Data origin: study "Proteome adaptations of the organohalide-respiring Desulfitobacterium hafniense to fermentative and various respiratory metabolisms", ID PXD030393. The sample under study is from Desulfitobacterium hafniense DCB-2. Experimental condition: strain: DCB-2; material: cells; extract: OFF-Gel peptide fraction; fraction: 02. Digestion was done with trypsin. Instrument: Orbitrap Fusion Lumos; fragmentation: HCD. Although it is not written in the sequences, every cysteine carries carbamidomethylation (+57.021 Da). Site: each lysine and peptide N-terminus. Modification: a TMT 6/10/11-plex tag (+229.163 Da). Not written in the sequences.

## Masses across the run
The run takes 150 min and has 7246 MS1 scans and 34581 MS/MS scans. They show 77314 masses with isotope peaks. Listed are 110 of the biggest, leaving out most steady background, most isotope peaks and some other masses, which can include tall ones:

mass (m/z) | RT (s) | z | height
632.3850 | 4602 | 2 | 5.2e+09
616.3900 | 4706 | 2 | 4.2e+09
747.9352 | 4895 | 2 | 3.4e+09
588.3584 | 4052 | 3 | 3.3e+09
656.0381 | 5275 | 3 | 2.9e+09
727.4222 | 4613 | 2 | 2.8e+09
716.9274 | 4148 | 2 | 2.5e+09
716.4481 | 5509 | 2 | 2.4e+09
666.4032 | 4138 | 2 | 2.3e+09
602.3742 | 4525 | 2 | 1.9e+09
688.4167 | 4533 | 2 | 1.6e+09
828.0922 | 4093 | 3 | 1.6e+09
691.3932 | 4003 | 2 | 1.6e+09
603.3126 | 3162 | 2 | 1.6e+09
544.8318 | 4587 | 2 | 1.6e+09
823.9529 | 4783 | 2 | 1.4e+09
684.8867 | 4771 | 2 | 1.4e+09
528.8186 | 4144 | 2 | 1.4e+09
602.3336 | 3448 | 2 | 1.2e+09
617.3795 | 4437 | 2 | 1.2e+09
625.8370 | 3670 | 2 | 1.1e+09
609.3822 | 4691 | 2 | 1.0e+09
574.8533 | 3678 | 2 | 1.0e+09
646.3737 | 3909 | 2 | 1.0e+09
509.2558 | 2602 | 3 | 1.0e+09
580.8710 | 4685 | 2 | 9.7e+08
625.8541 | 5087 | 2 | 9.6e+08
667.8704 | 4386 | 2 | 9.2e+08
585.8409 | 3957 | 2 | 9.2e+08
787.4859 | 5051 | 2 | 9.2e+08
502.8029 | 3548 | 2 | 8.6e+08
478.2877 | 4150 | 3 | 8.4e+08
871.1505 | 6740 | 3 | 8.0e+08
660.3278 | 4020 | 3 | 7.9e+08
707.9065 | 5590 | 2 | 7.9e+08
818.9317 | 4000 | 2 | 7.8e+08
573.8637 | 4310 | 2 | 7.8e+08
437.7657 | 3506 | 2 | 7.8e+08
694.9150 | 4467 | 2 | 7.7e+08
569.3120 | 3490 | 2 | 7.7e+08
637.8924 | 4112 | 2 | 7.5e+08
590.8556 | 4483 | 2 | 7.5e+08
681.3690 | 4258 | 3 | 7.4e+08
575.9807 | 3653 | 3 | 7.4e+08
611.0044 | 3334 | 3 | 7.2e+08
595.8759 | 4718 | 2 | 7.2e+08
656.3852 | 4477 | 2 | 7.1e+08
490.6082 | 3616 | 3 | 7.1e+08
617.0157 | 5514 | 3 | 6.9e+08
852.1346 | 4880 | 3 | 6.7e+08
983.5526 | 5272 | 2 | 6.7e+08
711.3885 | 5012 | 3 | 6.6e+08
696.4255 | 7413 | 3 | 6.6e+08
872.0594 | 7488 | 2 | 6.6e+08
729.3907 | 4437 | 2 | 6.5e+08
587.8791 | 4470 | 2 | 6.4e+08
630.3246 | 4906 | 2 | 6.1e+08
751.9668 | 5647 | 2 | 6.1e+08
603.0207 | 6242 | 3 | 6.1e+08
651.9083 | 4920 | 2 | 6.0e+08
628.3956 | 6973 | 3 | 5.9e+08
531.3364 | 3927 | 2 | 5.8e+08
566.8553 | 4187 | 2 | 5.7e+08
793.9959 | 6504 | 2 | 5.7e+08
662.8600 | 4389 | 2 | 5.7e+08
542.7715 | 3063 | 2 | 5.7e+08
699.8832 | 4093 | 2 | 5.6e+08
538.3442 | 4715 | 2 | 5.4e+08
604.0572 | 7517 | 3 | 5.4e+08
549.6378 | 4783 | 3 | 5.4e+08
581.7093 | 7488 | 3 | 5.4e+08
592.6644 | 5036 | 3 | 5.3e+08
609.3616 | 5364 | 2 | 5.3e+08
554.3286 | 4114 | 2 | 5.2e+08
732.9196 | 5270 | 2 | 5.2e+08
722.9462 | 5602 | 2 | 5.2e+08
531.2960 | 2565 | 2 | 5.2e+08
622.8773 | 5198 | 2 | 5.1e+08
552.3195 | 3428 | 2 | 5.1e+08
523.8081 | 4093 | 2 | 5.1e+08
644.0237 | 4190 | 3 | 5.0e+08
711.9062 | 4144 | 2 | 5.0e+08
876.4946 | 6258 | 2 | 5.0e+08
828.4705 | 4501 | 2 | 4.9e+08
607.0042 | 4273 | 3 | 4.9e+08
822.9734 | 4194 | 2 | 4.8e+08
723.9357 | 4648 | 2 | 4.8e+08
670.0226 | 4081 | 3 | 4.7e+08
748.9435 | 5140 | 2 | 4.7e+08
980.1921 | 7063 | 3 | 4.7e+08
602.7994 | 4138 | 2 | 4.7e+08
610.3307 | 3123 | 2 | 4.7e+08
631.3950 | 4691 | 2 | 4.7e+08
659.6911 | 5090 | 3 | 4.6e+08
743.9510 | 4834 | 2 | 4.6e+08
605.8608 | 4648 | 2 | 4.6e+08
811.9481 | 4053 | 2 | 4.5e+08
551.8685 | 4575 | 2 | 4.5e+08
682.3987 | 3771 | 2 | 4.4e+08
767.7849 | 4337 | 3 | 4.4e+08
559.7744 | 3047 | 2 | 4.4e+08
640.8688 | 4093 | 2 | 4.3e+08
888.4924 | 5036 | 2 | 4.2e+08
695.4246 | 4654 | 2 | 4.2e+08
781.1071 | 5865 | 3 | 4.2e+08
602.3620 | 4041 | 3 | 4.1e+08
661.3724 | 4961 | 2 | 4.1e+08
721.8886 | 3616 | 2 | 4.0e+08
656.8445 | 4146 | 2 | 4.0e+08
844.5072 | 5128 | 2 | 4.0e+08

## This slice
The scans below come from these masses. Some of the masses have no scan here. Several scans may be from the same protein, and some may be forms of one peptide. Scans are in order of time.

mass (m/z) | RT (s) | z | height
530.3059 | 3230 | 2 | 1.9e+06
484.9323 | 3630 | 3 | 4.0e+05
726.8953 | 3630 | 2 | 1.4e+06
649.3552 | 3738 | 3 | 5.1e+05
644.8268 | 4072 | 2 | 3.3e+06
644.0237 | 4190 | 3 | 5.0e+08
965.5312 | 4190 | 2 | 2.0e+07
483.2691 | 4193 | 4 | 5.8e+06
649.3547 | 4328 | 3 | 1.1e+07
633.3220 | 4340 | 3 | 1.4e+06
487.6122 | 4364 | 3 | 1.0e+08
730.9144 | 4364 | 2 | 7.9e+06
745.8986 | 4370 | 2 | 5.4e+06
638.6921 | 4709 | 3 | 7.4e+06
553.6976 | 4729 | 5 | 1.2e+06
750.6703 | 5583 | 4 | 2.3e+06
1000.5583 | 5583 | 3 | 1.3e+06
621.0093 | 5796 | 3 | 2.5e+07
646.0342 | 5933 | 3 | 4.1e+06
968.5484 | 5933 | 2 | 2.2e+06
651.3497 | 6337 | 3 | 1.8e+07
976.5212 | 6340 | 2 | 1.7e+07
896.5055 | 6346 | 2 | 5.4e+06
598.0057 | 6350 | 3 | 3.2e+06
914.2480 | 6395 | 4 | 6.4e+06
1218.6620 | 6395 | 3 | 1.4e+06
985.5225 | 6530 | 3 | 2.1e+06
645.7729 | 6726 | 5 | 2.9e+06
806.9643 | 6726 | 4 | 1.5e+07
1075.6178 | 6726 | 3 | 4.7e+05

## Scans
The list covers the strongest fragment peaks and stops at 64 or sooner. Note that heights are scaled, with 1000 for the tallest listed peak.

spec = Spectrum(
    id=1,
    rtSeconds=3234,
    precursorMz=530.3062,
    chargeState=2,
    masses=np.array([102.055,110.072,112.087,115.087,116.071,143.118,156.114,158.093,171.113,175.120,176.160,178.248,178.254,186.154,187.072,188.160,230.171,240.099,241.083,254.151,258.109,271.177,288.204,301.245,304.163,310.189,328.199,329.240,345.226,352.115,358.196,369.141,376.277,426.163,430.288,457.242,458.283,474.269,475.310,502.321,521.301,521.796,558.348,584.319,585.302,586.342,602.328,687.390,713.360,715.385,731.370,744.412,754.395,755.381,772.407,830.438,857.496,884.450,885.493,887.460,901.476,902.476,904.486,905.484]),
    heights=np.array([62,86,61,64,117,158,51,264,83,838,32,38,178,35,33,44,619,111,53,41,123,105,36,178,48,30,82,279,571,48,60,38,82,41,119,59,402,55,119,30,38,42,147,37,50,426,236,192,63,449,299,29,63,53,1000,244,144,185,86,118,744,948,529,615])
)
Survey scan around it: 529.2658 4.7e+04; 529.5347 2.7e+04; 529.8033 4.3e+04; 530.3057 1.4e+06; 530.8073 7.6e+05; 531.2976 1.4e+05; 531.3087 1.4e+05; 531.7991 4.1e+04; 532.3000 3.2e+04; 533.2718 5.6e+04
Candidate peptides: {"VEQEGIR": 0.99}
Source protein: Wadjet protein JetD C-terminal domain-containing protein (Dhaf_0671, B8FVV0)
Interpreted peaks: immonium E 102.055 | immonium R-NH3 112.087 | GI-CO internal 143.118 | y1-NH3 158.093 | GI internal 171.113 | y1 175.120 | EG internal 187.072 | intact tag 230.171 | EQ-H2O internal 240.099 | EQ internal 258.109 | y2-NH3 271.177 | y2 288.204 | a1 301.245 | y3-NH3 328.199 | b1 329.240 | y3 345.226 | a2 430.288 | y4-NH3 457.242 | b2 458.283 | y4 474.269 | prec-H2O++ 521.301 | prec-NH3++ 521.796 | a3 558.348 | y5-H2O 584.319 | y5-NH3 585.302 | b3 586.342 | y5 602.328 | a4 687.390 | y6-H2O 713.360 | b4 715.385 | y6 731.370 | a5 744.412 | b5-H2O 754.395 | b5-NH3 755.381 | b5 772.407 | a6 857.496 | b6 885.493

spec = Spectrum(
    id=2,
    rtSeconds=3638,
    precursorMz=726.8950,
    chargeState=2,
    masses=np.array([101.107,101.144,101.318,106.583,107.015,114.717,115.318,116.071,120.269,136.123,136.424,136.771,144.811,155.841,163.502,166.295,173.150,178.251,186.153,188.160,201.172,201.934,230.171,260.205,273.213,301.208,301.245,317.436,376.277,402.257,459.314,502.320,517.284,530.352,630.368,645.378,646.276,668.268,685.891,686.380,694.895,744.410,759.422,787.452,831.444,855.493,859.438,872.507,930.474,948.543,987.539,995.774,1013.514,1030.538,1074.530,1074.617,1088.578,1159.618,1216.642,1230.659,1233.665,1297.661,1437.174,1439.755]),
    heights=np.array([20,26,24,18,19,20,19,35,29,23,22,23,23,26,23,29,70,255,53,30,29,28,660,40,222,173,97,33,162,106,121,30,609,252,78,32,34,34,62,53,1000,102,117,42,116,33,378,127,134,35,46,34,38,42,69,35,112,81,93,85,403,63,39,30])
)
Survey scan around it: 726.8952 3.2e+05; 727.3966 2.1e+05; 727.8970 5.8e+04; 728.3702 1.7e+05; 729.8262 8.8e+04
Candidate peptides: {"ATDINDAM(ox)K": 0.99}
Source protein: Malate dehydrogenase (Oxaloacetate-decarboxylating) (NADP(+)) (Dhaf_3085, B8G047)
Interpreted peaks: intact tag 230.171 | a1 273.213 | b1 301.208 | y1 376.277 | b2 402.257 | y2-CH4SO 459.314 | b3 517.284 | y3-CH4SO 530.352 | b4 630.368 | y4-CH4SO 645.378 | prec-CH4SO++ 694.895 | b5 744.410 | y5-CH4SO 759.422 | a6 831.444 | b6 859.438 | y6-CH4SO 872.507 | b7 930.474 | y7-CH4SO 987.539 | b8-CH4SO 1013.514 | y8-CH4SO 1088.578

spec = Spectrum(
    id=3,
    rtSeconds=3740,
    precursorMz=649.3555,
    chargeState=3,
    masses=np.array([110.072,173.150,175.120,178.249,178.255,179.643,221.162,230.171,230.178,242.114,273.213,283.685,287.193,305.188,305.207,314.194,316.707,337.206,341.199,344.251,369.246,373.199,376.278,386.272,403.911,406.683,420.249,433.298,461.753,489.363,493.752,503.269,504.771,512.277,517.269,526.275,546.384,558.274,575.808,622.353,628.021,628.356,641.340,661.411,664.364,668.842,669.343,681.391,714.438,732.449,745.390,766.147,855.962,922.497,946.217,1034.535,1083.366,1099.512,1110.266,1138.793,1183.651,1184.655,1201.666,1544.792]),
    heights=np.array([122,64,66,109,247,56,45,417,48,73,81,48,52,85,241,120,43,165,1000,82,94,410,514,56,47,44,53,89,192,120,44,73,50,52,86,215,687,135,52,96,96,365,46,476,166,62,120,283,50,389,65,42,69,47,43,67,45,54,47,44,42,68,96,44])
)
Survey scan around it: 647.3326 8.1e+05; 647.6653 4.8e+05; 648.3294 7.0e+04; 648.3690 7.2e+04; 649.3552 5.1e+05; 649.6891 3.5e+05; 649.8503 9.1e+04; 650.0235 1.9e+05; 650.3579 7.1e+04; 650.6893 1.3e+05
Candidate peptides: {"RPM(ox)DP(ox)QEVADGLK": 0.65, "RP(ox)MDP(ox)QEVADGLK": 0.05}
The doubt is over which residue is modified.
Source protein: Malate dehydrogenase (Oxaloacetate-decarboxylating) (NADP(+)) (Dhaf_3085, B8G047), if the peptide is right
Interpreted peaks for the first candidate: intact tag 230.171 | b4++ 373.199 | y1 376.278 | b1 386.272 | y2 489.363 | b6++ 493.752 | y3 546.384 | b7++ 558.274 | prec-CH4SO+++ 628.021 | y4 661.411 | b4-CH4SO 681.391 | y5-H2O 714.438 | y5 732.449 | b4 745.390 | b6-CH4SO 922.497 | y9-H2O 1183.651 | y9 1201.666

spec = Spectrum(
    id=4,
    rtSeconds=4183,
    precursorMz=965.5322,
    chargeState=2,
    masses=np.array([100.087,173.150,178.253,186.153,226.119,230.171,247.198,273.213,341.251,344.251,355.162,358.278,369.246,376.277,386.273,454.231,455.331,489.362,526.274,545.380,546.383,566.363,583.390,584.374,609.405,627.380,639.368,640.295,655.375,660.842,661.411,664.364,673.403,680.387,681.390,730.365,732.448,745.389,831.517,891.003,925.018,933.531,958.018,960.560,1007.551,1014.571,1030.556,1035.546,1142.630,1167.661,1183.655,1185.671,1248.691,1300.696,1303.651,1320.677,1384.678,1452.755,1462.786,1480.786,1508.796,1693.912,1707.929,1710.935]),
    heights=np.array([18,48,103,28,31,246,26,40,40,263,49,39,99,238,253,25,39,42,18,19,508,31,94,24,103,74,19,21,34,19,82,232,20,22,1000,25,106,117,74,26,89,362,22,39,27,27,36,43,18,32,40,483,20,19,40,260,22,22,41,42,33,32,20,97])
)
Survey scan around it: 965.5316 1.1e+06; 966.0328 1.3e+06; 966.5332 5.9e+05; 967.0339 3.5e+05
Candidate peptides: {"RPM(ox)DPQEVADGLK": 0.99}
Source protein: Malate dehydrogenase (Oxaloacetate-decarboxylating) (NADP(+)) (Dhaf_3085, B8G047)
Interpreted peaks: intact tag 230.171 | PQE internal 355.162 | a1 358.278 | y1 376.277 | b1 386.273 | PQEV internal 454.231 | a2 455.331 | y2 489.362 | y3 546.383 | b3-CH4SO 566.363 | PQEVAD internal 640.295 | y4 661.411 | b4-CH4SO 681.390 | y5 732.448 | b4 745.389 | y6 831.517 | prec-CH4SO++ 933.531 | y7 960.560 | b7-CH4SO 1035.546 | y9-H2O 1167.661 | y9 1185.671 | y10 1300.696 | b10-CH4SO 1320.677 | b10 1384.678 | y12-CH4SO 1480.786

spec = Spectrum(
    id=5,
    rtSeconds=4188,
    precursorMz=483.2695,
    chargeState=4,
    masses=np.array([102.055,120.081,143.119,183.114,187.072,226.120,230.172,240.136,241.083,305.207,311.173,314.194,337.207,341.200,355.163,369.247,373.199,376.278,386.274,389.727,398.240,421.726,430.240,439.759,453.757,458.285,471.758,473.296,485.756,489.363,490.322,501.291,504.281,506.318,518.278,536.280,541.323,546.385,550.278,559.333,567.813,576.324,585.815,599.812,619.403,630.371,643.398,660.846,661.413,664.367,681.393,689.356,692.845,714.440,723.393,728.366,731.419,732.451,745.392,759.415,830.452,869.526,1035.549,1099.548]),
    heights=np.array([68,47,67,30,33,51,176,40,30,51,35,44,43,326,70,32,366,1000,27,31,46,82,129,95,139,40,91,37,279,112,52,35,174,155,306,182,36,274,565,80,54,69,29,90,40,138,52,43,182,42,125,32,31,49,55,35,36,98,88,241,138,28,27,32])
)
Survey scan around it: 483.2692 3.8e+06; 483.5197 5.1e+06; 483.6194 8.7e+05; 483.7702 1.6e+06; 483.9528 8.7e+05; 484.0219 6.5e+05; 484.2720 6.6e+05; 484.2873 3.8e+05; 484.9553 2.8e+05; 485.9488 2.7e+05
The same neutral mass as scan 4, in a different charge state and at about the same time. Recurring here: that scan's b1, b4, y1, y2, y3, y4 and y5.
Candidate peptides: {"RPM(ox)DPQEVADGLK": 0.99}
Source protein: Malate dehydrogenase (Oxaloacetate-decarboxylating) (NADP(+)) (Dhaf_3085, B8G047)
Interpreted peaks: immonium E 102.055 | AD internal 187.072 | PQ internal 226.120 | intact tag 230.172 | PQE internal 355.163 | b4++ 373.199 | y1 376.278 | b1 386.274 | b5++ 421.726 | b6++ 485.756 | y2 489.363 | y3 546.385 | b7++ 550.278 | b8++ 599.812 | y4-H2O 643.398 | y4 661.413 | b4-CH4SO 681.393 | b10++ 692.845 | y5-H2O 714.440 | b4-NH3 728.366 | y5 732.451 | b4 745.392 | b7-CH4SO 1035.549 | b7 1099.548

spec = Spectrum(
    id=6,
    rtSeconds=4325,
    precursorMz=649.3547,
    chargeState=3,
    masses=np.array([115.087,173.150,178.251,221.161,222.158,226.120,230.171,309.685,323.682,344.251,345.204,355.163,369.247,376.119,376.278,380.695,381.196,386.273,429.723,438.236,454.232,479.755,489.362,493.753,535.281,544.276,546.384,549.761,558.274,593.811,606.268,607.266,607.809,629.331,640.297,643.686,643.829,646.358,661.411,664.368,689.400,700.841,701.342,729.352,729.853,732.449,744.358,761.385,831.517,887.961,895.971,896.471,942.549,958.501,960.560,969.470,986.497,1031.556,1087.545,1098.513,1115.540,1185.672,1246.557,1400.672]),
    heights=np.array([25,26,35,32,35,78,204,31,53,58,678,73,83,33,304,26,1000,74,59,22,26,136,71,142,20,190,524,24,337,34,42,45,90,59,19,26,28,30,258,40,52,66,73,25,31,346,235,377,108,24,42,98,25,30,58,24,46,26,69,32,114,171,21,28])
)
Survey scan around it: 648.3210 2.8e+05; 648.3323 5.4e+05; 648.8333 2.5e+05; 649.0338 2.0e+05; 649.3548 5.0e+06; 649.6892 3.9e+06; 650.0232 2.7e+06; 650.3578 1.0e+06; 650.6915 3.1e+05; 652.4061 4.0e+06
Against scan 4, this peptide measures about 15.99 Da heavier. Shared peaks include scan 4's y1, y2, y3, y4, y5, y6, y7 and y9. Moved by the same mass: that scan's b4 to 761.385, b10 to 1400.672.
Candidate peptides: {"RPM(diox)DPQEVADGLK": 0.85}
Source protein: Malate dehydrogenase (Oxaloacetate-decarboxylating) (NADP(+)) (Dhaf_3085, B8G047)
Interpreted peaks: PQ internal 226.120 | intact tag 230.171 | b3++ 323.682 | PQE internal 355.163 | PM(diox)D internal 376.119 | y1 376.278 | b4++ 381.196 | b1 386.273 | b5++ 429.723 | PQEV internal 454.232 | y2 489.362 | b6++ 493.753 | y3 546.384 | b7-NH3++ 549.761 | b7++ 558.274 | b8++ 607.809 | b3-NH3 629.331 | PQEVAD internal 640.297 | prec-NH3+++ 643.686 | b3 646.358 | y4 661.411 | b10++ 700.841 | b10++ iso1 701.342 | b11++ 729.352 | b11++ iso1 729.853 | y5 732.449 | b4-NH3 744.358 | b4 761.385 | y6 831.517 | y7-H2O 942.549 | a6 958.501 | y7 960.560 | b6-NH3 969.470 | b6 986.497 | a7 1087.545 | b7-NH3 1098.513 | b7 1115.540 | y9 1185.672 | b10 1400.672

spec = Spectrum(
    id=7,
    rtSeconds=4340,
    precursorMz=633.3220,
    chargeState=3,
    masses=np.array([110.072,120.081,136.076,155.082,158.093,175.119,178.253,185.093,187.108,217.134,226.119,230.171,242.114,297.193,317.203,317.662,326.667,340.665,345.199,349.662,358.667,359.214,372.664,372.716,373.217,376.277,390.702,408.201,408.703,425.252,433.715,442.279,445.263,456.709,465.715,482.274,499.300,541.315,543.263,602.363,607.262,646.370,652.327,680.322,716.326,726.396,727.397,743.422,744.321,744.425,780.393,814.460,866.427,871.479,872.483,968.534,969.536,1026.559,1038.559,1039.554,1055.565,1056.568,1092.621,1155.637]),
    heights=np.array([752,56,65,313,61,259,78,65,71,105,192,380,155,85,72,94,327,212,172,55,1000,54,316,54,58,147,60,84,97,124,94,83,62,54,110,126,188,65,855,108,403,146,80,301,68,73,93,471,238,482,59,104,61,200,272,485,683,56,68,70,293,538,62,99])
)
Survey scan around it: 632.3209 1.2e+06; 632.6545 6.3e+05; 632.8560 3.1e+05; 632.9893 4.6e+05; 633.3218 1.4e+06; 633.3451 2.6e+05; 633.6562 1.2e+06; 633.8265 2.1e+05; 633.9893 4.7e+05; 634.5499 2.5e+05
Candidate peptides: {"DM(ox)DHVSPGAPFGPGIR": 0.99}
Source protein: Dipeptidase (Dhaf_2770, B8FX75)
Interpreted peaks: immonium H 110.072 | immonium F 120.081 | y1-NH3 158.093 | y1 175.119 | PGA internal 226.119 | intact tag 230.171 | SPG internal 242.114 | a1 317.203 | b1 345.199 | b4++ 372.664 | y4-NH3 425.252 | y4 442.279 | b6-H2O++ 456.709 | b6++ 465.715 | y5-NH3 482.274 | y5 499.300 | b3-CH4SO 543.263 | b3 607.262 | y6 646.370 | b4-CH4SO 680.322 | a4 716.326 | y7-NH3 726.396 | y7 743.422 | b4 744.321 | y8 814.460 | b6-CH4SO 866.427 | y9 871.479 | y10 968.534 | y11 1055.565

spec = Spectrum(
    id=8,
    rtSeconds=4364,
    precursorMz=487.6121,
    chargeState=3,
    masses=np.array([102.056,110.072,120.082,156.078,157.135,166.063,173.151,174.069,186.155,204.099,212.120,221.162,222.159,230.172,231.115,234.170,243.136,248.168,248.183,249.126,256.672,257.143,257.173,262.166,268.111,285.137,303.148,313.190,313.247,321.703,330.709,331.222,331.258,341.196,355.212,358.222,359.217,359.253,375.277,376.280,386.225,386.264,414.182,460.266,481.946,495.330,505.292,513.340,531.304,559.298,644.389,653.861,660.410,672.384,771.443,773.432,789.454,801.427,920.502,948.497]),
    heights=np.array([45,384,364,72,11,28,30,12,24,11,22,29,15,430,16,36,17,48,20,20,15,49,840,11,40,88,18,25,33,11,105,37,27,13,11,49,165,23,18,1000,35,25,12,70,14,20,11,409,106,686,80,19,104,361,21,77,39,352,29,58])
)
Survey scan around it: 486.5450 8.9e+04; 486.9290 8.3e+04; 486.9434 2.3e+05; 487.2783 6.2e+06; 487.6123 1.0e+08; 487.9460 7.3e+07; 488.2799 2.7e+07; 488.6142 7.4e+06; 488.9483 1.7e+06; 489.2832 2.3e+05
Candidate peptides: {"EEALEFHK": 0.99}
Source protein: Malate dehydrogenase (Oxaloacetate-decarboxylating) (NADP(+)) (Dhaf_3085, B8G047)
Interpreted peaks: immonium E 102.056 | immonium H 110.072 | immonium F 120.082 | intact tag 230.172 | LE internal 243.136 | FH-CO internal 257.143 | y2++ 257.173 | FH internal 285.137 | y3++ 330.709 | a1 331.222 | b1 359.217 | y1-NH3 359.253 | y1 376.280 | y4-H2O++ 386.225 | EFH internal 414.182 | a2 460.266 | y2-H2O 495.330 | y2 513.340 | a3 531.304 | b3 559.298 | a4 644.389 | y3 660.410 | b4 672.384 | y4-H2O 771.443 | a5 773.432 | y4 789.454 | b5 801.427 | a6 920.502 | b6 948.497

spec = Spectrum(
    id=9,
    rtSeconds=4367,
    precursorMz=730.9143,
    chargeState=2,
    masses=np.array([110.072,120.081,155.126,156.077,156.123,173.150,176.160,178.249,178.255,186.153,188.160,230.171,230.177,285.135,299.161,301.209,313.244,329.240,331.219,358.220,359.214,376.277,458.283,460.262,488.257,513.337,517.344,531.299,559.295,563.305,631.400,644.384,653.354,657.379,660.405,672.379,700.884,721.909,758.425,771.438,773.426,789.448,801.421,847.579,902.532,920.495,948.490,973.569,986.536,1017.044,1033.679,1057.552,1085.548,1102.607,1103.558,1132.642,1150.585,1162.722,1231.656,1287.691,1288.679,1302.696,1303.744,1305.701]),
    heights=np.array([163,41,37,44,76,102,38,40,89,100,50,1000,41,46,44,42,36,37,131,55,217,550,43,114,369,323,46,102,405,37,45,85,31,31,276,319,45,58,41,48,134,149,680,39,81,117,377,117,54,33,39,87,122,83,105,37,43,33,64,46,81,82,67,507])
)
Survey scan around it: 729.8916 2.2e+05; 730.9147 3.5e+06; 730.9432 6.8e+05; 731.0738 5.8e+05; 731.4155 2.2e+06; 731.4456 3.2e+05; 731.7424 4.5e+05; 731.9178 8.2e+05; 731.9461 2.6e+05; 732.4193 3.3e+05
The same neutral mass as scan 8, in a different charge state and at about the same time. Shared peaks include that scan's b3, b4, b5, b6, y1, y2, y3 and y4.
Candidate peptides: {"EEALEFHK": 0.99}
Source protein: Malate dehydrogenase (Oxaloacetate-decarboxylating) (NADP(+)) (Dhaf_3085, B8G047)
Interpreted peaks: immonium H 110.072 | immonium F 120.081 | intact tag 230.171 | FH internal 285.135 | a1 331.219 | b1 359.214 | y1 376.277 | a2 460.262 | b2 488.257 | y2 513.337 | a3 531.299 | b3 559.295 | a4 644.384 | y3 660.405 | b4 672.379 | prec-H2O++ 721.909 | y4-H2O 771.438 | a5 773.426 | y4 789.448 | b5 801.421 | y5 902.532 | a6 920.495 | b6 948.490 | y6 973.569 | a7 1057.552 | b7 1085.548 | y7 1102.607

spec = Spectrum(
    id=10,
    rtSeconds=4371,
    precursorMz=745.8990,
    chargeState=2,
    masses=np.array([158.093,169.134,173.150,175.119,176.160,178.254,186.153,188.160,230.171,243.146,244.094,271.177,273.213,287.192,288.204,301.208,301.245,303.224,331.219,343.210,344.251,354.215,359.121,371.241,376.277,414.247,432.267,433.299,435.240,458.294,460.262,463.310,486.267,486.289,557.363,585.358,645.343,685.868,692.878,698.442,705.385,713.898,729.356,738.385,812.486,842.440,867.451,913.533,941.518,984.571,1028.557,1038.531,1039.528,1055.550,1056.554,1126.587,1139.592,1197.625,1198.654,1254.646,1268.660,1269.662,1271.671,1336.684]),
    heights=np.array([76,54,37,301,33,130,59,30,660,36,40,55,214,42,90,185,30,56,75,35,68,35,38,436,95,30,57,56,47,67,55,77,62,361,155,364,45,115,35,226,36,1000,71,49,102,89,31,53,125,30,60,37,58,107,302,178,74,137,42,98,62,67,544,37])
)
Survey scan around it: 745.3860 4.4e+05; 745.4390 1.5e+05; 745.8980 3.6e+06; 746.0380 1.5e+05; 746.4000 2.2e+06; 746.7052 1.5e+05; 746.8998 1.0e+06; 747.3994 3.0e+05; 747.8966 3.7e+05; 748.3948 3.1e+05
Candidate peptides: {"AANVLNEDM(ox)IR": 0.99}
Source protein: Malate dehydrogenase (Oxaloacetate-decarboxylating) (NADP(+)) (Dhaf_3085, B8G047)
Interpreted peaks: y1-NH3 158.093 | y1 175.119 | intact tag 230.171 | y2-NH3 271.177 | a1 273.213 | y2 288.204 | b1 301.208 | a2 344.251 | NED internal 359.121 | y3-CH4SO 371.241 | y3 435.240 | a3 458.294 | y4-CH4SO 486.267 | b3 486.289 | a4 557.363 | b4 585.358 | b5 698.442 | prec-CH4SO++ 713.898 | y6-CH4SO 729.356 | b6 812.486 | y7-CH4SO 842.440 | a8 1028.557 | b8-NH3 1039.528 | y9-CH4SO 1055.550 | b8 1056.554 | y10-CH4SO 1126.587 | b9-CH4SO 1139.592

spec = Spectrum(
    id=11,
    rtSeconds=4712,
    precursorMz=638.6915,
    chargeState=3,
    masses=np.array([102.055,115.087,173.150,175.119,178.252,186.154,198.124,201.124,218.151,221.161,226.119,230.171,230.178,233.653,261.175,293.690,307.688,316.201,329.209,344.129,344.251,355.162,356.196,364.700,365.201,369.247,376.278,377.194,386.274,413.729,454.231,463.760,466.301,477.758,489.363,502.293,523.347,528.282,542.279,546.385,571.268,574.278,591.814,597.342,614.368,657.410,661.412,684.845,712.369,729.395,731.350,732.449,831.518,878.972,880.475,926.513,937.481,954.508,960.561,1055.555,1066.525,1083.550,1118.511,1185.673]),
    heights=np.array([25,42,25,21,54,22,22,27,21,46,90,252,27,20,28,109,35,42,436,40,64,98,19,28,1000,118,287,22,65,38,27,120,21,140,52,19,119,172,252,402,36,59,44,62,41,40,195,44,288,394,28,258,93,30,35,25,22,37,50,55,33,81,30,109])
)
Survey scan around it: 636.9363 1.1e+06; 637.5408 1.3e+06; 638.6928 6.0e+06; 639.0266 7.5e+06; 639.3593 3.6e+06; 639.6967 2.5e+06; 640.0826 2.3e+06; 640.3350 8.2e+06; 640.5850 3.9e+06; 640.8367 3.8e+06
Against scan 5, this peptide measures about 16.00 Da lighter. Shared peaks include scan 5's b1, y1, y2, y3, y4 and y5. Moved by the same mass, divided by the ion's charge: scan 5's b4 to 729.395, b4++ to 365.201, b5++ to 413.729, b6++ to 477.758, b7 to 1083.550.
Candidate peptides: {"RPMDPQEVADGLK": 0.99}
Source protein: Malate dehydrogenase (Oxaloacetate-decarboxylating) (NADP(+)) (Dhaf_3085, B8G047)
Interpreted peaks: immonium E 102.055 | PQ-CO internal 198.124 | PQ internal 226.119 | intact tag 230.171 | b2-NH3++ 233.653 | b3++ 307.688 | PMD internal 344.129 | PQE internal 355.162 | b4-H2O++ 356.196 | b4++ 365.201 | y1 376.278 | b1 386.274 | b5++ 413.729 | PQEV internal 454.231 | b2-NH3 466.301 | b6++ 477.758 | y2 489.363 | b7++ 542.279 | y3 546.385 | b8++ 591.814 | b3-NH3 597.342 | b3 614.368 | y4 661.412 | b10++ 684.845 | b4-NH3 712.369 | b4 729.395 | y5 732.449 | y6 831.518 | a6 926.513 | b6-NH3 937.481 | b6 954.508 | y7 960.561 | a7 1055.555 | b7-NH3 1066.525 | b7 1083.550 | y9 1185.673

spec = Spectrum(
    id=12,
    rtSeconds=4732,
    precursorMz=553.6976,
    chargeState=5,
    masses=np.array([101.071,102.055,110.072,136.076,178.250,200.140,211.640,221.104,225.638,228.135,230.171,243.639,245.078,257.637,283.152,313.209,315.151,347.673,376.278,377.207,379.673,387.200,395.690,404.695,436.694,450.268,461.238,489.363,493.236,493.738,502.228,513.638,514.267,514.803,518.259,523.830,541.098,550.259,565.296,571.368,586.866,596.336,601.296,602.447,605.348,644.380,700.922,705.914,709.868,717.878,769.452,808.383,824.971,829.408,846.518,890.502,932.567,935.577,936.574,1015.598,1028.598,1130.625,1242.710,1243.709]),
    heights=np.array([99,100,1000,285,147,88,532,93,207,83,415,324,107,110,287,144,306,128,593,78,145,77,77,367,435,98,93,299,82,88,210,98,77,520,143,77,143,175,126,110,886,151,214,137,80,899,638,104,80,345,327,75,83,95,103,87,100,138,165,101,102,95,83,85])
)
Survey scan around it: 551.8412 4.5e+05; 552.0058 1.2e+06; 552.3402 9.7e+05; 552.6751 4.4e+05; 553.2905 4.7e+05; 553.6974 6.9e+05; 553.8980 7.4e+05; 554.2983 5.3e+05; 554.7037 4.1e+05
Candidate peptides: {"M(ox)HDENLNQHIDGLRDELIK": 0.99}
Source protein: Dipeptidase (Dhaf_2770, B8FX75)
Interpreted peaks: immonium Q 101.071 | immonium E 102.055 | immonium H 110.072 | NL-CO internal 200.140 | NL internal 228.135 | intact tag 230.171 | DE internal 245.078 | b2++ 257.637 | b3++ 315.151 | y1 376.278 | b1 377.207 | b4++ 379.673 | b5++ 436.694 | b2-CH4SO 450.268 | y2 489.363 | b6++ 493.236 | b6++ iso1 493.738 | b2 514.267 | b7++ 550.259 | b3-CH4SO 565.296 | y8++ 586.866 | a3 601.296 | y3 602.447 | y9++ 644.380 | y10++ 700.922 | y11++ 769.452 | b5-CH4SO 808.383 | y12-NH3++ 824.971 | y5 846.518 | y13++ 890.502

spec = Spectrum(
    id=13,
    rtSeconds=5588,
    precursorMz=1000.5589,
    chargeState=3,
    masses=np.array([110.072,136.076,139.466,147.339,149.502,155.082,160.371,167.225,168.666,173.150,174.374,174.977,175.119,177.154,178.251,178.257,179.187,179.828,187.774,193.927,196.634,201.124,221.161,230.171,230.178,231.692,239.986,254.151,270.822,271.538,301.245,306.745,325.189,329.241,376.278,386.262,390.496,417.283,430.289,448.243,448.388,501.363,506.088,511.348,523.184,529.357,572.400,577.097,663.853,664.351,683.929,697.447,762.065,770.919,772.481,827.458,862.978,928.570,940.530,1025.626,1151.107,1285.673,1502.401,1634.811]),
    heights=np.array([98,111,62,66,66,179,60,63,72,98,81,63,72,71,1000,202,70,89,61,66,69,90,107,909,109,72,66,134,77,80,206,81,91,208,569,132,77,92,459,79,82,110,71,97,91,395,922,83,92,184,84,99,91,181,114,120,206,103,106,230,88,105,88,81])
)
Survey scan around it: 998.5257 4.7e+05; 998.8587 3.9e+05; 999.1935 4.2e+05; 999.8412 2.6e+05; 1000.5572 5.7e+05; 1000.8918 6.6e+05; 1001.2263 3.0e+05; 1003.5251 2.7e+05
Candidate peptides: {"VTVPAQDRDDLTLAYSPGVAEPVK": 0.99}
Source protein: Malate dehydrogenase (Oxaloacetate-decarboxylating) (NADP(+)) (Dhaf_3085, B8G047)
Interpreted peaks: immonium Y 136.076 | PG internal 155.082 | TV internal 201.124 | intact tag 230.171 | PGV internal 254.151 | a1 301.245 | PGVA internal 325.189 | b1 329.241 | y1 376.278 | b2 430.289 | a3 501.363 | b3-H2O 511.348 | b3 529.357 | y3 572.400 | b10++ 663.853 | b5 697.447 | b12++ 770.919 | y5 772.481 | b13++ 827.458 | b14++ 862.978 | y7 928.570 | b7 940.530 | y8 1025.626

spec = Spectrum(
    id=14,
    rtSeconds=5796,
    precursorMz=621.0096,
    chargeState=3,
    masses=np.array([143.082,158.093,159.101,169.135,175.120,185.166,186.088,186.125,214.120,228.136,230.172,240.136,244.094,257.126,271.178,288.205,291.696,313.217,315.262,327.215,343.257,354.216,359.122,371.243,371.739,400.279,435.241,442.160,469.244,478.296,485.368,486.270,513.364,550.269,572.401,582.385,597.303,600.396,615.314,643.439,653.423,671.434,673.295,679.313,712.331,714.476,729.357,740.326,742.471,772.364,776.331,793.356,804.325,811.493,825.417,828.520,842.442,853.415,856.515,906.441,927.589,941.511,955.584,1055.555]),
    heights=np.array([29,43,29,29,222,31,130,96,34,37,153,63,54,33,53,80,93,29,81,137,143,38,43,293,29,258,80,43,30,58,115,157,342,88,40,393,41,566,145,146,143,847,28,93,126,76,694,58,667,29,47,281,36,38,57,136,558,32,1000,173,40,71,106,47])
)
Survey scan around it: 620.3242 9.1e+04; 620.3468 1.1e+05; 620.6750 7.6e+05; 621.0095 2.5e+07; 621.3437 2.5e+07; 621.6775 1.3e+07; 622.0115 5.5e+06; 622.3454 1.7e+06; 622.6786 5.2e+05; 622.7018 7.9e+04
Relative to scan 10, the neutral mass is about 370.22 Da heavier. The peaks in common include that scan's y1, y2 and y3. Shifted by that mass: scan 10's b1 to 671.434 (b5 here), b3 to 856.515 (b7 here), b4 to 955.584 (b8 here).
Candidate peptides: {"IGISAANVLNEDM(ox)IR": 0.99}
Source protein: Malate dehydrogenase (Oxaloacetate-decarboxylating) (NADP(+)) (Dhaf_3085, B8G047)
Interpreted peaks: AA internal 143.082 | y1-NH3 158.093 | y1 175.120 | AN internal 186.088 | NV-CO internal 186.125 | NV internal 214.120 | LN internal 228.136 | intact tag 230.172 | NE internal 244.094 | AAN internal 257.126 | y2-NH3 271.178 | y2 288.205 | a1 315.262 | b1 343.257 | NED internal 359.122 | y3-CH4SO 371.243 | b2 400.279 | y3 435.241 | a3 485.368 | y4-CH4SO 486.270 | b3 513.364 | y4 550.269 | a4 572.401 | b4-H2O 582.385 | b4 600.396 | y5-CH4SO 615.314 | a5 643.439 | b5-H2O 653.423 | b5 671.434 | y5 679.313 | a6 714.476 | y6-CH4SO 729.357 | b6 742.471 | y6-NH3 776.331 | y6 793.356 | a7 828.520 | y7-CH4SO 842.442 | b7 856.515 | y7 906.441 | a8 927.589 | y8-CH4SO 941.511 | b8 955.584 | y9-CH4SO 1055.555

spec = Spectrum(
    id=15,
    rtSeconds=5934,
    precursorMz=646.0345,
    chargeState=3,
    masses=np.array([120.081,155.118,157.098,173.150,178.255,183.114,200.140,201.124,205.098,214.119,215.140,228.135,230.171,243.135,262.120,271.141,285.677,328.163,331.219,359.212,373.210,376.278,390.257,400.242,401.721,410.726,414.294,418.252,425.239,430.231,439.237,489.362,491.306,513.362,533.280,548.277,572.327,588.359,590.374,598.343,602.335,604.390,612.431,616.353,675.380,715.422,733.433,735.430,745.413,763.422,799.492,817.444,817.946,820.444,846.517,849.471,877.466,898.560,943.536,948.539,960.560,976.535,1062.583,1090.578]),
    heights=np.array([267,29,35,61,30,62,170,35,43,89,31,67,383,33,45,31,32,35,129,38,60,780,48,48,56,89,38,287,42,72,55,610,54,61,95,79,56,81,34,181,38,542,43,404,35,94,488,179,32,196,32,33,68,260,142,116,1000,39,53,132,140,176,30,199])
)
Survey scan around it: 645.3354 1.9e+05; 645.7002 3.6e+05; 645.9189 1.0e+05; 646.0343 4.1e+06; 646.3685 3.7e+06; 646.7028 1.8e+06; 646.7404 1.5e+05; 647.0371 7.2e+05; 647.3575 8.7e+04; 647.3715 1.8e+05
Candidate peptides: {"TSPTFGGVNLEDIK": 0.99}
Source protein: Malate dehydrogenase (Oxaloacetate-decarboxylating) (NADP(+)) (Dhaf_3085, B8G047)
Interpreted peaks: immonium F 120.081 | GV internal 157.098 | NL-CO internal 200.140 | FG internal 205.098 | VN internal 214.119 | LE-CO internal 215.140 | NL internal 228.135 | intact tag 230.171 | LE internal 243.135 | FGG internal 262.120 | GVN internal 271.141 | GGVN internal 328.163 | b1 331.219 | y1 376.278 | a2 390.257 | b2-H2O 400.242 | b2 418.252 | y2 489.362 | a4 588.359 | b4-H2O 598.343 | y3 604.390 | b4 616.353 | y4-H2O 715.422 | y4 733.433 | a5 735.430 | b5-H2O 745.413 | b5 763.422 | b6 820.444 | y5 846.517 | a7 849.471 | b7 877.466 | y6-NH3 943.536 | a8 948.539 | y6 960.560 | b8 976.535 | a9 1062.583 | b9 1090.578

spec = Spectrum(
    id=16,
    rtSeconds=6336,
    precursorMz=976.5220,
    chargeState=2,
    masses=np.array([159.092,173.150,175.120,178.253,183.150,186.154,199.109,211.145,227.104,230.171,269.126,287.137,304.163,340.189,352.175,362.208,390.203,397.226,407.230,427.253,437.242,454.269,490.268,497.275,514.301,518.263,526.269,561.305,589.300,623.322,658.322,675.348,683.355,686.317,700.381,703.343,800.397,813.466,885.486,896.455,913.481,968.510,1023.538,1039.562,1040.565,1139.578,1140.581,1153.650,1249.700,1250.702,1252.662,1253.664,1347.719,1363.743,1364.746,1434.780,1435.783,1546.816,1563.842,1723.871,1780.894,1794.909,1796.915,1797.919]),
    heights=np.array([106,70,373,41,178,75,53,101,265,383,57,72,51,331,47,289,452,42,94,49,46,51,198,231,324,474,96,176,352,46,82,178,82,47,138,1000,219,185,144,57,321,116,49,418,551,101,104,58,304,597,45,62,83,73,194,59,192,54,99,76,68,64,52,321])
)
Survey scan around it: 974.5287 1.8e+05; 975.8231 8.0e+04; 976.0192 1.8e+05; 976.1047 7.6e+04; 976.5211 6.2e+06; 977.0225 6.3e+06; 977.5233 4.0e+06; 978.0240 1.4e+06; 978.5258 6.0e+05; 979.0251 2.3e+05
Candidate peptides: {"CQANPIPEIWPIER": 0.99}
Source protein: Malate dehydrogenase (Oxaloacetate-decarboxylating) (NADP(+)) (Dhaf_3085, B8G047)
Interpreted peaks: immonium W 159.092 | y1 175.120 | PI-CO internal 183.150 | PE-CO internal 199.109 | PI internal 211.145 | PE internal 227.104 | intact tag 230.171 | y2-NH3 287.137 | y2 304.163 | IPE internal 340.189 | a1 362.208 | b1 390.203 | IWP internal 397.226 | PIPE internal 437.242 | a2 490.268 | y4-NH3 497.275 | y4 514.301 | b2 518.263 | PEIW internal 526.269 | a3 561.305 | b3 589.300 | PEIWP internal 623.322 | a4 675.348 | y5-NH3 683.355 | b4-NH3 686.317 | y5 700.381 | b4 703.343 | b5 800.397 | y6 813.466 | a6 885.486 | b6-NH3 896.455 | b6 913.481 | y8 1039.562 | b8 1139.578 | b8 iso1 1140.581 | y10 1249.700 | b9 1252.662 | b9 iso1 1253.664 | y11 1363.743 | y12 1434.780

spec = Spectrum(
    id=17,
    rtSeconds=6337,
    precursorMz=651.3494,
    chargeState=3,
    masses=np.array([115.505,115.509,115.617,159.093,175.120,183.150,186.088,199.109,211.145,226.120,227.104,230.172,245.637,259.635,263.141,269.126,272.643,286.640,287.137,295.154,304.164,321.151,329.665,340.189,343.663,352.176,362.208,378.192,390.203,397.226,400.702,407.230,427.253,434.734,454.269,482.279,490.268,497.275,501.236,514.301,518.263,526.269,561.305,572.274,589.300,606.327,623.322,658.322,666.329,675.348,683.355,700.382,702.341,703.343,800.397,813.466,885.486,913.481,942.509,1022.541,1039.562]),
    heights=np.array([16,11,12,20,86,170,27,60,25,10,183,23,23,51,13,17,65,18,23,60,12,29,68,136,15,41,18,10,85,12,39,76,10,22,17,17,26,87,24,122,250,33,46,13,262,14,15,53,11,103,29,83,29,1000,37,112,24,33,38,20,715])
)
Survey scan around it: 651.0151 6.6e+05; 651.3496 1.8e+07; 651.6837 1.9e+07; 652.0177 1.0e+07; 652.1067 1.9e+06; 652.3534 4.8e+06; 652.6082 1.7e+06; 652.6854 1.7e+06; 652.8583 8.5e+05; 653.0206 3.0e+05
Same neutral mass as scan 16, at another charge and at about the same time. Recurring here: scan 16's b5, b6, y1, y2, y4, y5, y6 and y8.
Candidate peptides: {"CQANPIPEIWPIER": 0.99}
Source protein: Malate dehydrogenase (Oxaloacetate-decarboxylating) (NADP(+)) (Dhaf_3085, B8G047)
Interpreted peaks: immonium W 159.093 | y1 175.120 | PI-CO internal 183.150 | AN internal 186.088 | PE-CO internal 199.109 | PI internal 211.145 | PE internal 227.104 | intact tag 230.172 | y2-NH3 287.137 | y2 304.164 | IPE internal 340.189 | a1 362.208 | b1 390.203 | IWP internal 397.226 | a2 490.268 | y4-NH3 497.275 | b2-NH3 501.236 | y4 514.301 | b2 518.263 | PEIW internal 526.269 | a3 561.305 | b3-NH3 572.274 | b3 589.300 | PEIWP internal 623.322 | a4 675.348 | y5-NH3 683.355 | y5 700.382 | b4 703.343 | b5 800.397 | y6 813.466 | a6 885.486 | b6 913.481 | y7 942.509 | y8-NH3 1022.541 | y8 1039.562

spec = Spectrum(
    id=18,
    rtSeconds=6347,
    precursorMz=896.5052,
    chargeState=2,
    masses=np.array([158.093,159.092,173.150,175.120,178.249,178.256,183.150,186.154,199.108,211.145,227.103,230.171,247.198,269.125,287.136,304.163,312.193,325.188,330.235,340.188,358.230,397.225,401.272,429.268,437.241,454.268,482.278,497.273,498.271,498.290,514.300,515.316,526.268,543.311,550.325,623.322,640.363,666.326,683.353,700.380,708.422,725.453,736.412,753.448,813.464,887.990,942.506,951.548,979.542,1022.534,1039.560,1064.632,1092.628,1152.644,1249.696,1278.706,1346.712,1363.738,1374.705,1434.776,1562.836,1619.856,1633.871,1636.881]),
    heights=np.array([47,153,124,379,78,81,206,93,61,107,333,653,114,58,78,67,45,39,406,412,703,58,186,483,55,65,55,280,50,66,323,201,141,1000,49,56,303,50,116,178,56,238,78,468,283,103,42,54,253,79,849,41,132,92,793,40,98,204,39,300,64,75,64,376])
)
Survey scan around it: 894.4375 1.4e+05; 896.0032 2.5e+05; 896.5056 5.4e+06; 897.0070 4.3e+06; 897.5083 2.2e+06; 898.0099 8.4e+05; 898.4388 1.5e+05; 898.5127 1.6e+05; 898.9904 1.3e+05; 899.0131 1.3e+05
Compared with scan 17, this peptide measures about 160.03 Da lighter. The peaks in common include that scan's y1, y2, y4, y5, y6, y7 and y8. Moved by the same mass: scan 17's b2 to 358.230 (b1 here), b3 to 429.268 (b2 here), b4 to 543.311 (b3 here), b5 to 640.363 (b4 here), b6 to 753.448 (b5 here).
Candidate peptides: {"QANPIPEIWPIER": 0.99}
Source protein: Malate dehydrogenase (Oxaloacetate-decarboxylating) (NADP(+)) (Dhaf_3085, B8G047)
Interpreted peaks: y1-NH3 158.093 | immonium W 159.092 | y1 175.120 | PI-CO internal 183.150 | PE-CO internal 199.108 | PI internal 211.145 | PE internal 227.103 | intact tag 230.171 | y2-NH3 287.136 | y2 304.163 | NPI internal 325.188 | a1 330.235 | IPE internal 340.188 | b1 358.230 | IWP internal 397.225 | a2 401.272 | b2 429.268 | PIPE internal 437.241 | y4-NH3 497.273 | y4 514.300 | a3 515.316 | PEIW internal 526.268 | b3 543.311 | PIPEI internal 550.325 | PEIWP internal 623.322 | b4 640.363 | y5-NH3 683.353 | y5 700.380 | a5 725.453 | b5 753.448 | y6 813.464 | prec-NH3++ 887.990 | y7 942.506 | a7 951.548 | b7 979.542 | y8-NH3 1022.534 | y8 1039.560 | a8 1064.632 | b8 1092.628 | y9 1152.644 | y10 1249.696 | b9 1278.706 | y11-NH3 1346.712 | y11 1363.738 | y12 1434.776

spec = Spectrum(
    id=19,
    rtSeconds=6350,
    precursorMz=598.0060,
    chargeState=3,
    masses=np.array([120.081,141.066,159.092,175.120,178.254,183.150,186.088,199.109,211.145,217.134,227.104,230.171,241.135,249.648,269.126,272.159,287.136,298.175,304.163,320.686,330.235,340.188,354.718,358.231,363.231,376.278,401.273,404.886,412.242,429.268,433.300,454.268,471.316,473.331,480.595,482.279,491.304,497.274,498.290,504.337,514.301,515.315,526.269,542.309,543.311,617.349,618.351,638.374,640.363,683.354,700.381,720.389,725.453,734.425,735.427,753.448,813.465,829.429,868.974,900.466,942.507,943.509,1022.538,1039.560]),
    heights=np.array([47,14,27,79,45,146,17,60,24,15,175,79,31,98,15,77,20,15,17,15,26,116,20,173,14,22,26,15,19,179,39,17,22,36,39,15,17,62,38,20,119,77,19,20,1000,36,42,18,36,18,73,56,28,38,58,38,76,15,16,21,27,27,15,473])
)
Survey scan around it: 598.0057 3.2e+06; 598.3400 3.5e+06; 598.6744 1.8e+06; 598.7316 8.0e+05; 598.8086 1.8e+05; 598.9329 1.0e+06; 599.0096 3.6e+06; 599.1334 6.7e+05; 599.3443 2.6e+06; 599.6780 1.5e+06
Same neutral mass as scan 18, at another charge and at about the same time. The peaks in common include that scan's b5, y1, y2, y4, y5, y6, y7 and y8.
Candidate peptides: {"QANPIPEIWPIER": 0.99}
Source protein: Malate dehydrogenase (Oxaloacetate-decarboxylating) (NADP(+)) (Dhaf_3085, B8G047)
Interpreted peaks: immonium W 159.092 | y1 175.120 | PI-CO internal 183.150 | AN internal 186.088 | PE-CO internal 199.109 | PI internal 211.145 | PE internal 227.104 | intact tag 230.171 | y2-NH3 287.136 | y2 304.163 | a1 330.235 | IPE internal 340.188 | b1 358.231 | a2 401.273 | b2-NH3 412.242 | b2 429.268 | y4-NH3 497.274 | y4 514.301 | a3 515.315 | PEIW internal 526.269 | b3 543.311 | b4 640.363 | y5-NH3 683.354 | y5 700.381 | a5 725.453 | b5 753.448 | y6 813.465 | y7 942.507 | y7 iso1 943.509 | y8-NH3 1022.538 | y8 1039.560

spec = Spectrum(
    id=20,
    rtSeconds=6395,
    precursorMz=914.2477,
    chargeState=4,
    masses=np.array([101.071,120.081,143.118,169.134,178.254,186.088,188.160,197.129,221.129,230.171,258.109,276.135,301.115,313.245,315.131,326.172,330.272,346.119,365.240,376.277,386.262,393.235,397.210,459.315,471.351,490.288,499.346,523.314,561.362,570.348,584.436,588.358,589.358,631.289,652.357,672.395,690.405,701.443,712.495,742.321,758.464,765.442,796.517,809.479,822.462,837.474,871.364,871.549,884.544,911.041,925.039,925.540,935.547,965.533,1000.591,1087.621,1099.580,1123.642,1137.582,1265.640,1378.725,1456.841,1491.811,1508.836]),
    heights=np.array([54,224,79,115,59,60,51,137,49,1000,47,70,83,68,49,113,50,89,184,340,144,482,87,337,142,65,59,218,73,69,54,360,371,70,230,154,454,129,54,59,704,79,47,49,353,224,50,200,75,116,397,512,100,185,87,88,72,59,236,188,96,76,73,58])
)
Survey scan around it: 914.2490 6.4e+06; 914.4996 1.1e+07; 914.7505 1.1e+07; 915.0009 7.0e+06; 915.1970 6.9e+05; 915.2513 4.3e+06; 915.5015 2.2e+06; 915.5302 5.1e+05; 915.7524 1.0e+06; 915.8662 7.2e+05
Candidate peptides: {"YPVTFQGDQILKPVEACGQEIGLEM(ox)K": 0.99}
Source protein: Dipeptidase (Dhaf_2770, B8FX75)
Interpreted peaks: immonium Q 101.071 | immonium F 120.081 | PV-CO internal 169.134 | QG internal 186.088 | PV internal 197.129 | intact tag 230.171 | QE internal 258.109 | FQ internal 276.135 | QGD internal 301.115 | GQE internal 315.131 | PVE internal 326.172 | CGQ internal 346.119 | a1 365.240 | y1 376.277 | b1 393.235 | PVEA internal 397.210 | y2-CH4SO 459.315 | LK internal 471.351 | b2 490.288 | y2 523.314 | a3 561.362 | ILK internal 584.436 | y3-CH4SO 588.358 | b3 589.358 | y3 652.357 | b4-H2O 672.395 | b4 690.405 | y4-CH4SO 701.443 | QILK internal 712.495 | y5-CH4SO 758.464 | y4 765.442 | a5 809.479 | y5 822.462 | b5 837.474 | y6-CH4SO 871.549 | b12++ 925.039 | b12++ iso1 925.540 | y6 935.547 | b6 965.533 | y7-CH4SO 1000.591 | b15++ 1087.621 | b8 1137.582 | b9 1265.640 | b10 1378.725 | b11 1491.811

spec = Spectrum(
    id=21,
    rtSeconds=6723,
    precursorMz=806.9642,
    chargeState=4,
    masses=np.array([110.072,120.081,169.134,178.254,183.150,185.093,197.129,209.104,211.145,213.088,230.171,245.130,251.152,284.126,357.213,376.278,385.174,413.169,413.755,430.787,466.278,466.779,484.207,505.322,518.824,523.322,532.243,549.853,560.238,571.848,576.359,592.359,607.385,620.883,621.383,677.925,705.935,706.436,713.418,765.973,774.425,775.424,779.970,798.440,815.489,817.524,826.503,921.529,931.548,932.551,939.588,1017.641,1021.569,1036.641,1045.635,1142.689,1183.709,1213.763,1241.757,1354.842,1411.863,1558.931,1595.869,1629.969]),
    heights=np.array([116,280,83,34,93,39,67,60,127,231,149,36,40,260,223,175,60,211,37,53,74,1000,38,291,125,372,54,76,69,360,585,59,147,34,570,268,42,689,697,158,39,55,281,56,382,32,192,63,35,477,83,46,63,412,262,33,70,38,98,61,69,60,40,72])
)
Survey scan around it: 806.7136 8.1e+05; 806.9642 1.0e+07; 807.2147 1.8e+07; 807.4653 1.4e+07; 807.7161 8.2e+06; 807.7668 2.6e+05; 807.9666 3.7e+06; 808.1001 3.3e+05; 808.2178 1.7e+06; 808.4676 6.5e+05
Candidate peptides: {"TKEDIPVLGFAPDAEFPLIHAEK": 0.99}
Source protein: Dipeptidase (Dhaf_2770, B8FX75)
Interpreted peaks: immonium H 110.072 | immonium F 120.081 | PV-CO internal 169.134 | IP-CO internal 183.150 | PD-CO internal 185.093 | PV internal 197.129 | HA internal 209.104 | IP internal 211.145 | PD internal 213.088 | intact tag 230.171 | FP internal 245.130 | IH internal 251.152 | APD internal 284.126 | y4++ 357.213 | y1 376.278 | PDAE internal 413.169 | y5++ 413.755 | b4++ 466.779 | y2 505.322 | y7++ 518.824 | b5++ 523.322 | PDAEF internal 560.238 | b6++ 571.848 | y3 576.359 | y8++ 592.359 | b7++ 621.383 | b8++ 677.925 | b9++ 706.436 | y4 713.418 | b10++ 779.970 | y12++ 798.440 | b11++ 815.489 | b3 817.524 | y5 826.503 | b13++ 921.529 | b4 932.551 | y6 939.588 | a5 1017.641 | b15++ 1021.569 | y7 1036.641 | b5 1045.635 | b6 1142.689 | y8 1183.709 | a7 1213.763 | b7 1241.757 | b8 1354.842 | b9 1411.863 | b10 1558.931 | y12 1595.869 | b11 1629.969

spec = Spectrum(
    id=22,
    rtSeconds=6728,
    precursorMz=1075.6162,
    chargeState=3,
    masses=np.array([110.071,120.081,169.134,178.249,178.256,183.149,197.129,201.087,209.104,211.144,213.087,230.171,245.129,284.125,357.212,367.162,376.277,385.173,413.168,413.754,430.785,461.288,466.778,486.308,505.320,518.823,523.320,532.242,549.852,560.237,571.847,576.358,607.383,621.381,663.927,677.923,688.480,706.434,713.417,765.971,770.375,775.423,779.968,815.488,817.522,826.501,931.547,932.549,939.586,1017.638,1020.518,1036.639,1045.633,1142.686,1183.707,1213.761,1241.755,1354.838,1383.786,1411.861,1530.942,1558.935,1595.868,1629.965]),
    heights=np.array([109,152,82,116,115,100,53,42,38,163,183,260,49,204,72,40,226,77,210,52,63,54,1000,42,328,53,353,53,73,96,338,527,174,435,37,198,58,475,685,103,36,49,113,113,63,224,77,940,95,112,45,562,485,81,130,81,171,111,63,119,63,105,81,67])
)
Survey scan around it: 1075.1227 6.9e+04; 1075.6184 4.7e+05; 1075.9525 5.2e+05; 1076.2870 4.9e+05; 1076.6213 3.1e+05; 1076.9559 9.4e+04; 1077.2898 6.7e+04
The same neutral mass as scan 21, at another charge and at about the same time. Recurring here: that scan's y4++, y5, y5++, y6, y7, y7++, y8 and y12.
Candidate peptides: {"TKEDIPVLGFAPDAEFPLIHAEK": 0.99}
Source protein: Dipeptidase (Dhaf_2770, B8FX75)
Interpreted peaks: immonium H 110.071 | immonium F 120.081 | PV-CO internal 169.134 | IP-CO internal 183.149 | PV internal 197.129 | AE internal 201.087 | HA internal 209.104 | IP internal 211.144 | PD internal 213.087 | intact tag 230.171 | FP internal 245.129 | APD internal 284.125 | y4++ 357.212 | y1 376.277 | PDAE internal 413.168 | y5++ 413.754 | y6-H2O++ 461.288 | b4++ 466.778 | y2 505.320 | y7++ 518.823 | b5++ 523.320 | PDAEF internal 560.237 | b6++ 571.847 | y3 576.358 | b7++ 621.381 | b8++ 677.923 | b2 688.480 | b9++ 706.434 | y4 713.417 | b10++ 779.968 | b11++ 815.488 | b3 817.522 | y5 826.501 | b4 932.549 | y6 939.586 | a5 1017.638 | y7 1036.639 | b5 1045.633 | b6 1142.686 | y8 1183.707 | a7 1213.761 | b7 1241.755 | b8 1354.838 | y10 1383.786 | b9 1411.861 | a10 1530.942 | b10 1558.935 | y12 1595.868 | b11 1629.965

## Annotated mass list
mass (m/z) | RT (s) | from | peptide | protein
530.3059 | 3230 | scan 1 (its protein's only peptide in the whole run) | VEQEGIR | Wadjet protein JetD C-terminal domain-containing protein (B8FVV0) (rests on one peptide)
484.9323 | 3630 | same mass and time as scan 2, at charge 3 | ATDINDAM(ox)K | Malate dehydrogenase (Oxaloacetate-decarboxylating) (NADP(+)) (B8G047)
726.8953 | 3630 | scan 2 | ATDINDAM(ox)K | Malate dehydrogenase (Oxaloacetate-decarboxylating) (NADP(+)) (B8G047)
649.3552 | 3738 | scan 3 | RPM(ox)DP(ox)QEVADGLK (uncertain) | Malate dehydrogenase (Oxaloacetate-decarboxylating) (NADP(+)) (B8G047), if the peptide is right
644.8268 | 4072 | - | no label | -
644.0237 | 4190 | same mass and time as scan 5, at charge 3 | RPM(ox)DPQEVADGLK | Malate dehydrogenase (Oxaloacetate-decarboxylating) (NADP(+)) (B8G047)
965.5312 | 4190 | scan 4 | RPM(ox)DPQEVADGLK | Malate dehydrogenase (Oxaloacetate-decarboxylating) (NADP(+)) (B8G047)
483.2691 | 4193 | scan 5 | RPM(ox)DPQEVADGLK | Malate dehydrogenase (Oxaloacetate-decarboxylating) (NADP(+)) (B8G047)
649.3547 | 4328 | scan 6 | RPM(diox)DPQEVADGLK | Malate dehydrogenase (Oxaloacetate-decarboxylating) (NADP(+)) (B8G047)
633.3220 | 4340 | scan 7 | DM(ox)DHVSPGAPFGPGIR | Dipeptidase (B8FX75)
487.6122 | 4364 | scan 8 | EEALEFHK | Malate dehydrogenase (Oxaloacetate-decarboxylating) (NADP(+)) (B8G047)
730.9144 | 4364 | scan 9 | EEALEFHK | Malate dehydrogenase (Oxaloacetate-decarboxylating) (NADP(+)) (B8G047)
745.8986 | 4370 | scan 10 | AANVLNEDM(ox)IR | Malate dehydrogenase (Oxaloacetate-decarboxylating) (NADP(+)) (B8G047)
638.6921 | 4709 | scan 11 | RPMDPQEVADGLK | Malate dehydrogenase (Oxaloacetate-decarboxylating) (NADP(+)) (B8G047)
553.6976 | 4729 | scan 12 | M(ox)HDENLNQHIDGLRDELIK | Dipeptidase (B8FX75)
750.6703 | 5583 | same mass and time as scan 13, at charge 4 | VTVPAQDRDDLTLAYSPGVAEPVK | Malate dehydrogenase (Oxaloacetate-decarboxylating) (NADP(+)) (B8G047)
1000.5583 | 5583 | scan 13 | VTVPAQDRDDLTLAYSPGVAEPVK | Malate dehydrogenase (Oxaloacetate-decarboxylating) (NADP(+)) (B8G047)
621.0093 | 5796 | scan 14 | IGISAANVLNEDM(ox)IR | Malate dehydrogenase (Oxaloacetate-decarboxylating) (NADP(+)) (B8G047)
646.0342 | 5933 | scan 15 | TSPTFGGVNLEDIK | Malate dehydrogenase (Oxaloacetate-decarboxylating) (NADP(+)) (B8G047)
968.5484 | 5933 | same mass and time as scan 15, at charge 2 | TSPTFGGVNLEDIK | Malate dehydrogenase (Oxaloacetate-decarboxylating) (NADP(+)) (B8G047)
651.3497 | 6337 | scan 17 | CQANPIPEIWPIER | Malate dehydrogenase (Oxaloacetate-decarboxylating) (NADP(+)) (B8G047)
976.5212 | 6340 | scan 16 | CQANPIPEIWPIER | Malate dehydrogenase (Oxaloacetate-decarboxylating) (NADP(+)) (B8G047)
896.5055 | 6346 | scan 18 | QANPIPEIWPIER | Malate dehydrogenase (Oxaloacetate-decarboxylating) (NADP(+)) (B8G047)
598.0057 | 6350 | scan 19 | QANPIPEIWPIER | Malate dehydrogenase (Oxaloacetate-decarboxylating) (NADP(+)) (B8G047)
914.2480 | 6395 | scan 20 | YPVTFQGDQILKPVEACGQEIGLEM(ox)K | Dipeptidase (B8FX75)
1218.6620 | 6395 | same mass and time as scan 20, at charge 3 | YPVTFQGDQILKPVEACGQEIGLEM(ox)K | Dipeptidase (B8FX75)
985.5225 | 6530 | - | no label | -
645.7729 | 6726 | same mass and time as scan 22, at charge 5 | TKEDIPVLGFAPDAEFPLIHAEK | Dipeptidase (B8FX75)
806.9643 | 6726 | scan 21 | TKEDIPVLGFAPDAEFPLIHAEK | Dipeptidase (B8FX75)
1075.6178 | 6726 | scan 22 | TKEDIPVLGFAPDAEFPLIHAEK | Dipeptidase (B8FX75)

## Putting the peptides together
- Scans 2, 4, 5, 6, 8, 9, 10, 11, 13, 14, 15, 16, 17, 18 and 19: 9 peptides of Malate dehydrogenase (Oxaloacetate-decarboxylating) (NADP(+)) (Dhaf_3085, B8G047). These scans cover residues 9-16, 26-49, 127-140, 265-279, 289-302, 340-348 and 398-410 of its 418 residues. Scan 3 may belong here too.
- Scans 7, 12, 20, 21 and 22: 4 peptides of Dipeptidase (Dhaf_2770, B8FX75). These scans cover residues 1-19, 32-47, 164-186 and 350-375 of its 467 residues.